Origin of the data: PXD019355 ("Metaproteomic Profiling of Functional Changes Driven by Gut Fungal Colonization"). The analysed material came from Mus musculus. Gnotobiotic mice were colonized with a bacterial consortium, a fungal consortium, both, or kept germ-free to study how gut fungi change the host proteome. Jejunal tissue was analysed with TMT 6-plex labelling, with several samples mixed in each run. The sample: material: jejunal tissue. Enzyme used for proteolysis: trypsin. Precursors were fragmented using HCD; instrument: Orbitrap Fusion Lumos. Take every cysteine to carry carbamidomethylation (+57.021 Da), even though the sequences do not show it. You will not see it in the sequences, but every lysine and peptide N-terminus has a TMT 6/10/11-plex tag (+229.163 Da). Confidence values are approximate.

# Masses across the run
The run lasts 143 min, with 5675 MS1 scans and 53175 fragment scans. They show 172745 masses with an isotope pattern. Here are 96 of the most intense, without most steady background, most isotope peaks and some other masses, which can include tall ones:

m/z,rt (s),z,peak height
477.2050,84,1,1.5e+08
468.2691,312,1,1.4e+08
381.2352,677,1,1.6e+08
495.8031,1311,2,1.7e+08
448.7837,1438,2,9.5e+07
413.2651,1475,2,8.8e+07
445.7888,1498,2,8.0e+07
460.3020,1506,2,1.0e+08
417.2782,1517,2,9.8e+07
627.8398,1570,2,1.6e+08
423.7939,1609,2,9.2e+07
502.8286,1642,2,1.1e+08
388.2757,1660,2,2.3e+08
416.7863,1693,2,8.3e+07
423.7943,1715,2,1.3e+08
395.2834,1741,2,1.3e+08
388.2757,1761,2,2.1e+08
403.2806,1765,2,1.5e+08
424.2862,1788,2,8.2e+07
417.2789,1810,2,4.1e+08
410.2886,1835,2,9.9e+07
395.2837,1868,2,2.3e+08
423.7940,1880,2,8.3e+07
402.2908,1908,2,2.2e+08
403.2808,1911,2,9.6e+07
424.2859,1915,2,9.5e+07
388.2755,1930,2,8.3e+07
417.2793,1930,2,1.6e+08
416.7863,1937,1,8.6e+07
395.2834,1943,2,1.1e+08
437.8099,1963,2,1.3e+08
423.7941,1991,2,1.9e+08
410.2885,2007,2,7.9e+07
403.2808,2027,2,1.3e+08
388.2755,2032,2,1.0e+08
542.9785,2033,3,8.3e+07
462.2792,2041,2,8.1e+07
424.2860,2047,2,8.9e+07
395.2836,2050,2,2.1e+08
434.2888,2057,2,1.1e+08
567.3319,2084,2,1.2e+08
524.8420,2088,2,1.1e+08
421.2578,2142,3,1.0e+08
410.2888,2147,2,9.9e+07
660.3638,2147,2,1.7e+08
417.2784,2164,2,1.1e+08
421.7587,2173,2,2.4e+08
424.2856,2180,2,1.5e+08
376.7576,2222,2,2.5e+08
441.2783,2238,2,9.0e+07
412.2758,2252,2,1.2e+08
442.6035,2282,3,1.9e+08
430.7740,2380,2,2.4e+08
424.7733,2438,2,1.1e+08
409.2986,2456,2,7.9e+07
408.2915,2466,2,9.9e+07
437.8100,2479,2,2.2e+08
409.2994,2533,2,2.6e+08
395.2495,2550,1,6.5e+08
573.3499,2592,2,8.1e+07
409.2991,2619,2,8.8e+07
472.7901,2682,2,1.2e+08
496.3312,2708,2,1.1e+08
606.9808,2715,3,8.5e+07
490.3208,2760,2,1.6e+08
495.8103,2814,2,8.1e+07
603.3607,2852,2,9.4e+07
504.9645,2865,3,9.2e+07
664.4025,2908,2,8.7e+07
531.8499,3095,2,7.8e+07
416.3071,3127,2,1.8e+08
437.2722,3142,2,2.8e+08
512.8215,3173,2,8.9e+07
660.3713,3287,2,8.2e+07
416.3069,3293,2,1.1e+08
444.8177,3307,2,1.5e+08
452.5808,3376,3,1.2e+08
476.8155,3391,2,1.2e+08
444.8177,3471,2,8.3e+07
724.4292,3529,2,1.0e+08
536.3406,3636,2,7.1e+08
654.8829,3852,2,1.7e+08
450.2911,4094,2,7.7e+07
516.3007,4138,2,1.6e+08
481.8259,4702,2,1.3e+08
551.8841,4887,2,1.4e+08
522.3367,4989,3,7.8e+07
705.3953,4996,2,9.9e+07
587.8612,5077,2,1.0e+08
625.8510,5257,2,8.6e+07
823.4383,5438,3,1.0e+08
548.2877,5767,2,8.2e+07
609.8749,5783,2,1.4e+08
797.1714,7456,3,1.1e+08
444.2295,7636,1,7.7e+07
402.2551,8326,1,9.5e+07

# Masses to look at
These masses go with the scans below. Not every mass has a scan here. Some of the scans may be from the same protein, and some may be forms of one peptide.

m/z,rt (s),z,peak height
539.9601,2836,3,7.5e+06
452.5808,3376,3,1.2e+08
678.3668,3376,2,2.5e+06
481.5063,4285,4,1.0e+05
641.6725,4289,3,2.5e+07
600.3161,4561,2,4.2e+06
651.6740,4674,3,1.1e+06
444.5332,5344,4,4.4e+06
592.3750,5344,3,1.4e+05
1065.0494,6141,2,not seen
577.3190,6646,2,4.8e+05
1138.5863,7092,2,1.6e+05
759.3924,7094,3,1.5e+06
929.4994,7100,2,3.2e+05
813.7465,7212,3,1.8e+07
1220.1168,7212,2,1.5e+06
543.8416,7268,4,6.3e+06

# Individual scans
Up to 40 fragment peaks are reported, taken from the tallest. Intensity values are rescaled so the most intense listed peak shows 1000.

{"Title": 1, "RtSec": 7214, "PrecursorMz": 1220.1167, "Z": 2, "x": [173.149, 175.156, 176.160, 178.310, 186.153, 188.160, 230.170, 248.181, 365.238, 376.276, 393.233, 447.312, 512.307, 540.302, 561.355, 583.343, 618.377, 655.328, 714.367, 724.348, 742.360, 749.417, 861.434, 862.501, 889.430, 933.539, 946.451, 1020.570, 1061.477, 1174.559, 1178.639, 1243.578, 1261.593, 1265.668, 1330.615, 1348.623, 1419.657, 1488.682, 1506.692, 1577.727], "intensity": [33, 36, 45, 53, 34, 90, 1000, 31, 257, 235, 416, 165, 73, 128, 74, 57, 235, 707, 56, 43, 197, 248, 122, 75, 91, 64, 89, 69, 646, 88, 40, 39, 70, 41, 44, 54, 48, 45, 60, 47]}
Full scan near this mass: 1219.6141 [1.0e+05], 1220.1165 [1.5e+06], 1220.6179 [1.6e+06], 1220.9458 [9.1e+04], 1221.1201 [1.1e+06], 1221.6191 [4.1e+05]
Peptide matches: {"YFDSFGDLSSASAIMGNAK": "secure"}
Source protein: Beta-globin (Hbb-bs, A8DUK4)
Peak assignments: 230.17 (tag ion), 365.24 (a1), 376.28 (y1), 393.23 (b1), 447.31 (y2), 512.31 (a2), 540.30 (b2), 561.36 (y3), 618.38 (y4), 655.33 (b3), 714.37 (a4), 724.35 (b4-18), 742.36 (b4), 749.42 (y5), 861.43 (a5), 862.50 (y6), 889.43 (b5), 933.54 (y7), 946.45 (b6), 1020.57 (y8), 1061.48 (b7), 1174.56 (b8), 1178.64 (y10), 1243.58 (b9-18), 1261.59 (b9), 1265.67 (y11), 1330.62 (b10-18), 1348.62 (b10), 1419.66 (b11), 1488.68 (b12-18), 1506.69 (b12), 1577.73 (b13)

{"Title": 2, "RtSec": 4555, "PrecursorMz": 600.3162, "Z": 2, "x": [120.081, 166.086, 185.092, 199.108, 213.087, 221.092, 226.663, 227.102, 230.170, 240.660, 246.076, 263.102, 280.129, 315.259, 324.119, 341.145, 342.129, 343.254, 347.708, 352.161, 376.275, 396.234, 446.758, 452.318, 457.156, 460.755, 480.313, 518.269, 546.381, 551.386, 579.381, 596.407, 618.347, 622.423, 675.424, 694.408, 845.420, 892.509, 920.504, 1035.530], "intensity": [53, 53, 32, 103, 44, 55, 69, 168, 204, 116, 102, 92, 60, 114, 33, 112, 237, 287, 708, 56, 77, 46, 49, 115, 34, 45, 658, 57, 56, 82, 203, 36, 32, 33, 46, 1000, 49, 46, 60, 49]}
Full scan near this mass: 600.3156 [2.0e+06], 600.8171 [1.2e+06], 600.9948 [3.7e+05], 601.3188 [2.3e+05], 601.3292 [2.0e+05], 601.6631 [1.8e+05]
Peptide matches: {"LHVDPENF": "secure"}
Source protein: Beta-globin (Hbb-bs, A8DUK4) (or a close relative)
Peak assignments: 120.08 (imm(F)), 166.09 (y1), 185.09 (DP-28 internal), 199.11 (PE-28 internal), 213.09 (DP internal), 227.10 (PE internal), 230.17 (tag ion), 263.10 (y2-17), 280.13 (y2), 315.26 (a1), 324.12 (DPE-18 internal), 341.15 (PEN internal), 342.13 (DPE internal), 343.25 (b1), 347.71 (b4(2+)), 352.16 (HVD internal), 396.23 (b5(2+)), 452.32 (a2), 460.76 (b6(2+)), 480.31 (b2), 551.39 (a3), 579.38 (b3), 694.41 (b4), 892.51 (a6), 920.50 (b6)

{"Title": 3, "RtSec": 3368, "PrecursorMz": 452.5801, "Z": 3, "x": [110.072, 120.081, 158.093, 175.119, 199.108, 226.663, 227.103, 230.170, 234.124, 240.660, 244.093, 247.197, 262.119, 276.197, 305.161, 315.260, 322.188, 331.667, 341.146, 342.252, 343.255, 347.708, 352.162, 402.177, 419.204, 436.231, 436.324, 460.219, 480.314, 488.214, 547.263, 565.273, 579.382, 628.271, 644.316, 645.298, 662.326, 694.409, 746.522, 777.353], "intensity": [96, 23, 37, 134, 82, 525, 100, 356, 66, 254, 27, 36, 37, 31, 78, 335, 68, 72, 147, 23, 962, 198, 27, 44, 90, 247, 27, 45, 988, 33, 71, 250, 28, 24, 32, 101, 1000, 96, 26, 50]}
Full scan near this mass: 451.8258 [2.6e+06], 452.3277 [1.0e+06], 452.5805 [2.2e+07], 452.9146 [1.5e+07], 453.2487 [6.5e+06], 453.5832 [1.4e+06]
Relative to scan 2, this peptide measures about 156.10 Da heavier. Recurring here: that scan's b1, b2, b3, b4 and b4(2+). Moved by the same mass: scan 2's y1 to 322.19 (y2 here), y2 to 436.23 (y3 here).
Peptide matches: {"LHVDPENFR": "secure"}
Source protein: Beta-globin (Hbb-bs, A8DUK4) (or a close relative)
Peak assignments: 110.07 (imm(H)), 120.08 (imm(F)), 158.09 (y1-17), 175.12 (y1), 199.11 (PE-28 internal), 227.10 (PE internal), 230.17 (tag ion), 234.12 (NF-28 internal), 240.66 (b2(2+)), 244.09 (EN internal), 262.12 (NF internal), 305.16 (y2-17), 315.26 (a1), 322.19 (y2), 331.67 (y5(2+)), 341.15 (PEN internal), 343.26 (b1), 347.71 (b4(2+)), 352.16 (HVD internal), 419.20 (y3-17), 436.23 (y3), 480.31 (b2), 488.21 (PENF internal), 547.26 (y4-18), 565.27 (y4), 579.38 (b3), 644.32 (y5-18), 645.30 (y5-17), 662.33 (y5), 694.41 (b4), 777.35 (y6)

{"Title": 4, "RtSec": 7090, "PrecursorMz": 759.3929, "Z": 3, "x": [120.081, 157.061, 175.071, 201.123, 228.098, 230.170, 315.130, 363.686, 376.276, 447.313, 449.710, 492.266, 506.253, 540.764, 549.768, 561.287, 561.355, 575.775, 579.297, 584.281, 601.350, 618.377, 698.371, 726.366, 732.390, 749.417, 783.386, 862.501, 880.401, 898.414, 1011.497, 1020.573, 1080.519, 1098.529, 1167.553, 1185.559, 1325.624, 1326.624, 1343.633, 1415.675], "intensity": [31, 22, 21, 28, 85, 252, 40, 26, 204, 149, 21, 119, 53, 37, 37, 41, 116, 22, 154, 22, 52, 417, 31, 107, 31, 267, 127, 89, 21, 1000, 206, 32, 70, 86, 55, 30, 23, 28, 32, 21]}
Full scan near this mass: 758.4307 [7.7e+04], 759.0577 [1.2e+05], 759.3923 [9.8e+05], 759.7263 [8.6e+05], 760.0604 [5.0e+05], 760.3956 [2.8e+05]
Compared with scan 1, the neutral mass is about 163.06 Da lighter. Shared peaks include that scan's y1, y2, y3, y4, y5, y6 and y8. Moved by the same mass: that scan's b3 to 492.27 (b2 here), b4 to 579.30 (b3 here), b5 to 726.37 (b4 here), b6 to 783.39 (b5 here), b7 to 898.41 (b6 here).
Peptide matches: {"FDSFGDLSSASAIMGNAK": "secure"}
Source protein: Beta-globin (Hbb-bs, A8DUK4)
Peak assignments: 120.08 (imm(F)), 157.06 (SS-18 internal), 175.07 (SS internal), 201.12 (LS internal), 230.17 (tag ion), 376.28 (y1), 447.31 (y2), 492.27 (b2), 561.29 (b3-18), 561.36 (y3), 579.30 (b3), 601.35 (y4-17), 618.38 (y4), 698.37 (a4), 726.37 (b4), 732.39 (y5-17), 749.42 (y5), 783.39 (b5), 862.50 (y6), 880.40 (b6-18), 898.41 (b6), 1011.50 (b7), 1020.57 (y8), 1080.52 (b8-18), 1098.53 (b8), 1167.55 (b9-18), 1185.56 (b9), 1325.62 (b11-18), 1326.62 (b11-18 M+1), 1343.63 (b11)

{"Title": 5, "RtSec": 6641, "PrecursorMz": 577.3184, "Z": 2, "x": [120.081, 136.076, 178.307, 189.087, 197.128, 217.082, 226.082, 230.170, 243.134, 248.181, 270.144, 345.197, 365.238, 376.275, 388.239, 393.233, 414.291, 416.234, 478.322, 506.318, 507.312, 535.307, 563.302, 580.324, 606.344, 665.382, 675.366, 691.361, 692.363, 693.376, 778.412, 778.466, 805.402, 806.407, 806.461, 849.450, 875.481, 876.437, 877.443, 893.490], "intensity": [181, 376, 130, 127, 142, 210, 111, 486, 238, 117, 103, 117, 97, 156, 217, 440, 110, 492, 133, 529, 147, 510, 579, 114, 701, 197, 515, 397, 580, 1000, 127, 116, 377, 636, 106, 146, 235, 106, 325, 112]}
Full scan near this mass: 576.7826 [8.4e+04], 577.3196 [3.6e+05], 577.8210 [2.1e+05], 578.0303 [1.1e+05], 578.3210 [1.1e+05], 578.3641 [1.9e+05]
Peptide matches: {"GTFASLSEL": "secure"}
Source protein: Beta-globin (Hbb-bs, A8DUK4) (or a close relative)
Peak assignments: 120.08 (imm(F)), 230.17 (tag ion), 243.13 (y2-18), 388.24 (b2), 507.31 (a3), 535.31 (b3), 606.34 (b4), 665.38 (a5), 675.37 (b5-18), 693.38 (b5), 778.47 (a6), 806.46 (b6), 875.48 (b7-18), 893.49 (b7)

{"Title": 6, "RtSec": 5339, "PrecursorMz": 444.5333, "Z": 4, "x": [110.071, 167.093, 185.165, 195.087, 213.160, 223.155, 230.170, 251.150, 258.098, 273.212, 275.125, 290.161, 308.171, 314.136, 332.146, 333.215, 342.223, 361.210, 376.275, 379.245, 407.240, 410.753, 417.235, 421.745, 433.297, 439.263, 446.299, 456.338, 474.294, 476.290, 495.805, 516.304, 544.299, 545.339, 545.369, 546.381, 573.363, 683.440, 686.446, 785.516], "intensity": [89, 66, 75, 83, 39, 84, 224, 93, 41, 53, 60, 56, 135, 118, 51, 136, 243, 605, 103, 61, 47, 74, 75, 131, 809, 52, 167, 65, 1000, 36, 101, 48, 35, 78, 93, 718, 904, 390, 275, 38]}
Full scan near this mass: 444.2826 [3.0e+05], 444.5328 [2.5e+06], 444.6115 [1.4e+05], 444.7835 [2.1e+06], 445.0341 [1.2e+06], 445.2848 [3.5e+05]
Peptide matches: {"MIVIVLGHHLGK": "secure"}
Source protein: Beta-globin (Hbb-bs, A8DUK4)
Peak assignments: 110.07 (imm(H)), 167.09 (GH-28 internal), 185.17 (IV-28 internal), 195.09 (GH internal), 213.16 (IV internal), 223.16 (HL-28 internal), 230.17 (tag ion), 251.15 (HL internal), 275.13 (HH internal), 308.17 (LGH internal), 332.15 (GHH internal), 333.22 (a1), 342.22 (y4(2+)), 361.21 (b1), 376.28 (y1), 407.24 (VLGH internal), 410.75 (y5(2+)), 433.30 (y2), 439.26 (y6(2+)), 446.30 (a2), 474.29 (b2), 495.81 (y7(2+)), 545.34 (y8(2+)), 545.37 (a3), 546.38 (y3), 573.36 (b3), 683.44 (y4), 686.45 (b4), 785.52 (b5)

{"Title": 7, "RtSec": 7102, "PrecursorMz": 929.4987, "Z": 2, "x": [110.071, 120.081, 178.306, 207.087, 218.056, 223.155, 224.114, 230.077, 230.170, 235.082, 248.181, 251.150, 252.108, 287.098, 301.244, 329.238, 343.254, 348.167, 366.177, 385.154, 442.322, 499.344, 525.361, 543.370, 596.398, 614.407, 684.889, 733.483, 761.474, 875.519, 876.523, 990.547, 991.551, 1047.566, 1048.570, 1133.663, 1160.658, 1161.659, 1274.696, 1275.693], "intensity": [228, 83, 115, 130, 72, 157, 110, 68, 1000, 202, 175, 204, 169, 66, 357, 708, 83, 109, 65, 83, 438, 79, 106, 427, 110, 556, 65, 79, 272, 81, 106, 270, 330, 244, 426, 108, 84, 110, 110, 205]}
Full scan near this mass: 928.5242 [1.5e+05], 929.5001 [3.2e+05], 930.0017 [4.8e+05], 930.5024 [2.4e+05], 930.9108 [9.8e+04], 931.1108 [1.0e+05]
Peptide matches: {"VITAFNDGLNHLDSL": "secure"}
Source protein: Beta-globin (Hbb-bs, A8DUK4)
Peak assignments: 110.07 (imm(H)), 120.08 (imm(F)), 223.16 (HL-28 internal), 224.11 (NH-28 internal), 230.08 (ND internal), 230.17 (tag ion), 251.15 (HL internal), 252.11 (NH internal), 287.10 (NDG internal), 301.24 (a1), 329.24 (b1), 366.18 (HLD internal), 442.32 (b2), 525.36 (b3-18), 543.37 (b3), 596.40 (b4-18), 614.41 (b4), 733.48 (a5), 761.47 (b5), 875.52 (b6), 990.55 (b7), 991.55 (b7 M+1), 1047.57 (b8), 1160.66 (b9), 1161.66 (b9 M+1), 1274.70 (b10)

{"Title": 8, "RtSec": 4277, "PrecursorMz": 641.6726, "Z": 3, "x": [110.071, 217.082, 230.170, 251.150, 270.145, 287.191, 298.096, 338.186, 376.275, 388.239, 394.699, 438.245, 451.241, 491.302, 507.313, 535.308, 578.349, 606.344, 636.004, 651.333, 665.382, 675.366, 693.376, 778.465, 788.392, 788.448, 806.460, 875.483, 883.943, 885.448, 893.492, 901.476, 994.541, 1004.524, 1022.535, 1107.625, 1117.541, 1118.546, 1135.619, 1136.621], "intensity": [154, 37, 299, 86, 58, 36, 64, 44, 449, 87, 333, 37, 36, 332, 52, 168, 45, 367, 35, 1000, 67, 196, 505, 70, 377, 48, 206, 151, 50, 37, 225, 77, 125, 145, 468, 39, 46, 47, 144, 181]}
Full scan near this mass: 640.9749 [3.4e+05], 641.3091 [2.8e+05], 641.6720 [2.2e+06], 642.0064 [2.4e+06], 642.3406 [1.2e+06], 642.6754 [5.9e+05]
Relative to scan 5, the neutral mass is about 769.37 Da heavier. The peaks in common include scan 5's b2, b3, b4, b5, b6 and b7.
Peptide matches: {"GTFASLSELHCDK": "secure"}
Source protein: Beta-globin (Hbb-bs, A8DUK4) (or a close relative)
Peak assignments: 110.07 (imm(H)), 217.08 (SE internal), 230.17 (tag ion), 251.15 (LH internal), 287.19 (b1), 298.10 (HC internal), 376.28 (y1), 388.24 (b2), 394.70 (y4(2+)), 451.24 (y5(2+)), 491.30 (y2), 507.31 (a3), 535.31 (b3), 578.35 (a4), 606.34 (b4), 651.33 (y3), 665.38 (a5), 675.37 (b5-18), 693.38 (b5), 778.47 (a6), 788.39 (y4), 788.45 (b6-18), 806.46 (b6), 875.48 (b7-18), 893.49 (b7), 901.48 (y5), 994.54 (a8), 1004.52 (b8-18), 1022.54 (b8), 1107.63 (a9), 1117.54 (y7), 1118.55 (y7 M+1), 1135.62 (b9), 1136.62 (b9 M+1)

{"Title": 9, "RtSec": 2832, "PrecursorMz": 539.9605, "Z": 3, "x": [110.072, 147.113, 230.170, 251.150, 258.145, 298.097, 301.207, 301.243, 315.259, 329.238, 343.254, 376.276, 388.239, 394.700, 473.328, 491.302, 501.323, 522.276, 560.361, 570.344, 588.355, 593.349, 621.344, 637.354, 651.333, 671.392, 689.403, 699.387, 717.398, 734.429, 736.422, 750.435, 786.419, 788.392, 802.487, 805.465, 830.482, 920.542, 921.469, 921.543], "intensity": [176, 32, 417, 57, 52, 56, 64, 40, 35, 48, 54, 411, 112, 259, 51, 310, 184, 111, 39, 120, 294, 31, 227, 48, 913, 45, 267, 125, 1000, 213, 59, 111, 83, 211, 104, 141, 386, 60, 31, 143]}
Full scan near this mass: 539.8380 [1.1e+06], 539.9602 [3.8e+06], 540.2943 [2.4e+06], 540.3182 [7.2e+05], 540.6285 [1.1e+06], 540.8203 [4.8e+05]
Compared with scan 8, this peptide measures about 305.14 Da lighter. The peaks in common include scan 8's y1, y2, y3, y4 and y4(2+). Shifted by that mass: that scan's b4 to 301.21 (b1 here), b5 to 388.24 (b2 here), b6 to 501.32 (b3 here), b7 to 588.36 (b4 here), b8 to 717.40 (b5 here).
Peptide matches: {"ASLSELHCDK": "secure"}
Source protein: Beta-globin (Hbb-bs, A8DUK4) (or a close relative)
Peak assignments: 110.07 (imm(H)), 230.17 (tag ion), 251.15 (LH internal), 298.10 (HC internal), 301.21 (b1), 376.28 (y1), 388.24 (b2), 394.70 (y4(2+)), 473.33 (a3), 491.30 (y2), 501.32 (b3), 560.36 (a4), 570.34 (b4-18), 588.36 (b4), 651.33 (y3), 689.40 (a5), 699.39 (b5-18), 717.40 (b5), 788.39 (y4), 802.49 (a6), 830.48 (b6)

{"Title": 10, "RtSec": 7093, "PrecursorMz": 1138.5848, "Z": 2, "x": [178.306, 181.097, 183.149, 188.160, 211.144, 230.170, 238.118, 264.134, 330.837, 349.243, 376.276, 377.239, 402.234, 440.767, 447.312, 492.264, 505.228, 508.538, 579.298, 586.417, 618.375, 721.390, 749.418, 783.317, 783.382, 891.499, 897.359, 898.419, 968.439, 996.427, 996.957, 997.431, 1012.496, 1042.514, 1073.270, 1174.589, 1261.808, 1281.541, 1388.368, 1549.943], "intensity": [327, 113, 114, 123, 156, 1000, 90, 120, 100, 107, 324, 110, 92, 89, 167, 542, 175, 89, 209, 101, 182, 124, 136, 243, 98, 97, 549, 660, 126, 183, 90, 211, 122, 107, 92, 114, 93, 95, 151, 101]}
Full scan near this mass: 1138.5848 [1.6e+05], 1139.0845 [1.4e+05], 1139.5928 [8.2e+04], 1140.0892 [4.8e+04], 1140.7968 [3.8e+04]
The same neutral mass as scan 4, in a different charge state and at about the same time. The peaks in common include scan 4's b2, b3, b5, b6, y1, y2, y4 and y5.
Peptide matches: {"FDSFGDLSSASAIMGNAK": "secure"}
Source protein: Beta-globin (Hbb-bs, A8DUK4)
Peak assignments: 230.17 (tag ion), 349.24 (a1), 376.28 (y1), 377.24 (b1), 447.31 (y2), 492.26 (b2), 579.30 (b3), 618.38 (y4), 749.42 (y5), 783.38 (b5), 898.42 (b6)

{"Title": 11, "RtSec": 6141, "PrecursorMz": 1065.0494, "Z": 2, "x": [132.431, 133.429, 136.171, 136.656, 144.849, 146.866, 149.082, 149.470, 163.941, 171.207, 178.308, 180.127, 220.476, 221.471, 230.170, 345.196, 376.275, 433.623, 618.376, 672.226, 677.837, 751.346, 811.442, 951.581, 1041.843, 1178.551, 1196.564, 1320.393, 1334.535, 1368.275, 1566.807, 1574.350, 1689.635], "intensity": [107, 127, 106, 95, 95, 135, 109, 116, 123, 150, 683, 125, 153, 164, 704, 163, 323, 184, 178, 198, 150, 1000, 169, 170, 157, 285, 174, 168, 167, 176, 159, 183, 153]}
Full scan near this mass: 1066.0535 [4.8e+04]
Against scan 10, the neutral mass is about 147.07 Da lighter. Recurring here: scan 10's y1 and y4. Moved by the same mass: that scan's b2 to 345.20 (b1 here), b6 to 751.35 (b5 here).
Peptide matches: {"DSFGDLSSASAIMGNAK": "probable"}
Source protein: Beta-globin (Hbb-bs, A8DUK4)
Peak assignments: 230.17 (tag ion), 345.20 (b1), 376.28 (y1), 618.38 (y4), 751.35 (b5), 1178.55 (b10-18), 1196.56 (b10)

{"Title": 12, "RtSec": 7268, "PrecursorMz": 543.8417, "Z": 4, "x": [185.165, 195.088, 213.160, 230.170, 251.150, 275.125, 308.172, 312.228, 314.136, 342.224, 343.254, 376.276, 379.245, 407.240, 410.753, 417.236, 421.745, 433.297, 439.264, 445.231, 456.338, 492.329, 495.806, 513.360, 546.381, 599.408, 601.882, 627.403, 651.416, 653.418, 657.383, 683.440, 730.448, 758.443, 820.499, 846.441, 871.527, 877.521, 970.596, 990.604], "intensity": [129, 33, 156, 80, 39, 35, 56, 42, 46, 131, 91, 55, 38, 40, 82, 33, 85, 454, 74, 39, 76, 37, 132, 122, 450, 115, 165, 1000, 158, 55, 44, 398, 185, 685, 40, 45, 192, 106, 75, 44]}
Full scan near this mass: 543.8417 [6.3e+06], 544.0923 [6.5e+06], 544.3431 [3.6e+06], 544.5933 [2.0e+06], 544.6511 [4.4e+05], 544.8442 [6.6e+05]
Against scan 6, the neutral mass is about 397.23 Da heavier. Shared peaks include scan 6's y1, y2, y3, y4, y4(2+), y5(2+), y6(2+) and y7(2+). Moved by the same mass: scan 6's b1 to 758.44 (b5 here), b2 to 871.53 (b6 here), b3 to 970.60 (b7 here).
Peptide matches: {"LLGNMIVIVLGHHLGK": "secure"}
Source protein: Beta-globin (Hbb-bs, A8DUK4)
Peak assignments: 185.17 (IV-28 internal), 195.09 (GH internal), 213.16 (IV internal), 230.17 (tag ion), 251.15 (HL internal), 275.13 (HH internal), 308.17 (LGH internal), 312.23 (VIV internal), 342.22 (y4(2+)), 343.25 (b1), 376.28 (y1), 407.24 (VLGH internal), 410.75 (y5(2+)), 433.30 (y2), 439.26 (y6(2+)), 445.23 (LGHH internal), 456.34 (b2), 495.81 (y7(2+)), 513.36 (b3), 546.38 (y3), 599.41 (a4), 601.88 (y9(2+)), 627.40 (b4), 651.42 (y10(2+)), 683.44 (y4), 730.45 (a5), 758.44 (b5), 820.50 (y5), 871.53 (b6), 877.52 (y6), 970.60 (b7), 990.60 (y7)

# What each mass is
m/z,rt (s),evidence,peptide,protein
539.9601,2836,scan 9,ASLSELHCDK,Hbb-bs (or a close relative)
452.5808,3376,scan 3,LHVDPENFR,Hbb-bs (or a close relative)
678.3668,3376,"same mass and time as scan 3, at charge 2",LHVDPENFR,Hbb-bs (or a close relative)
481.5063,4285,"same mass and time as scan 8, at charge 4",GTFASLSELHCDK,Hbb-bs (or a close relative)
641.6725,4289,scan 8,GTFASLSELHCDK,Hbb-bs (or a close relative)
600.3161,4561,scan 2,LHVDPENF,Hbb-bs (or a close relative)
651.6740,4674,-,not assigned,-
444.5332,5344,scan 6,MIVIVLGHHLGK,Hbb-bs
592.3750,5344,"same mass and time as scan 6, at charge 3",MIVIVLGHHLGK,Hbb-bs
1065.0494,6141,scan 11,DSFGDLSSASAIMGNAK,Hbb-bs
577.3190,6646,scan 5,GTFASLSEL,Hbb-bs (or a close relative)
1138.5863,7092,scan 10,FDSFGDLSSASAIMGNAK,Hbb-bs
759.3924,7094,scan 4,FDSFGDLSSASAIMGNAK,Hbb-bs
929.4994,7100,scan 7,VITAFNDGLNHLDSL,Hbb-bs
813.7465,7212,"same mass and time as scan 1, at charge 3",YFDSFGDLSSASAIMGNAK,Hbb-bs
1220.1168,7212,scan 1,YFDSFGDLSSASAIMGNAK,Hbb-bs
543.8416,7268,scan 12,LLGNMIVIVLGHHLGK,Hbb-bs

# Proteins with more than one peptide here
- Scans 1, 2, 3, 4, 5, 6, 7, 8, 9, 10, 11 and 12: 11 peptides of Beta-globin (Hbb-bs, A8DUK4). These scans cover residues 42-60, 68-82 and 84-121 of its 147 residues. 5 of the peptides could also come from a close relative.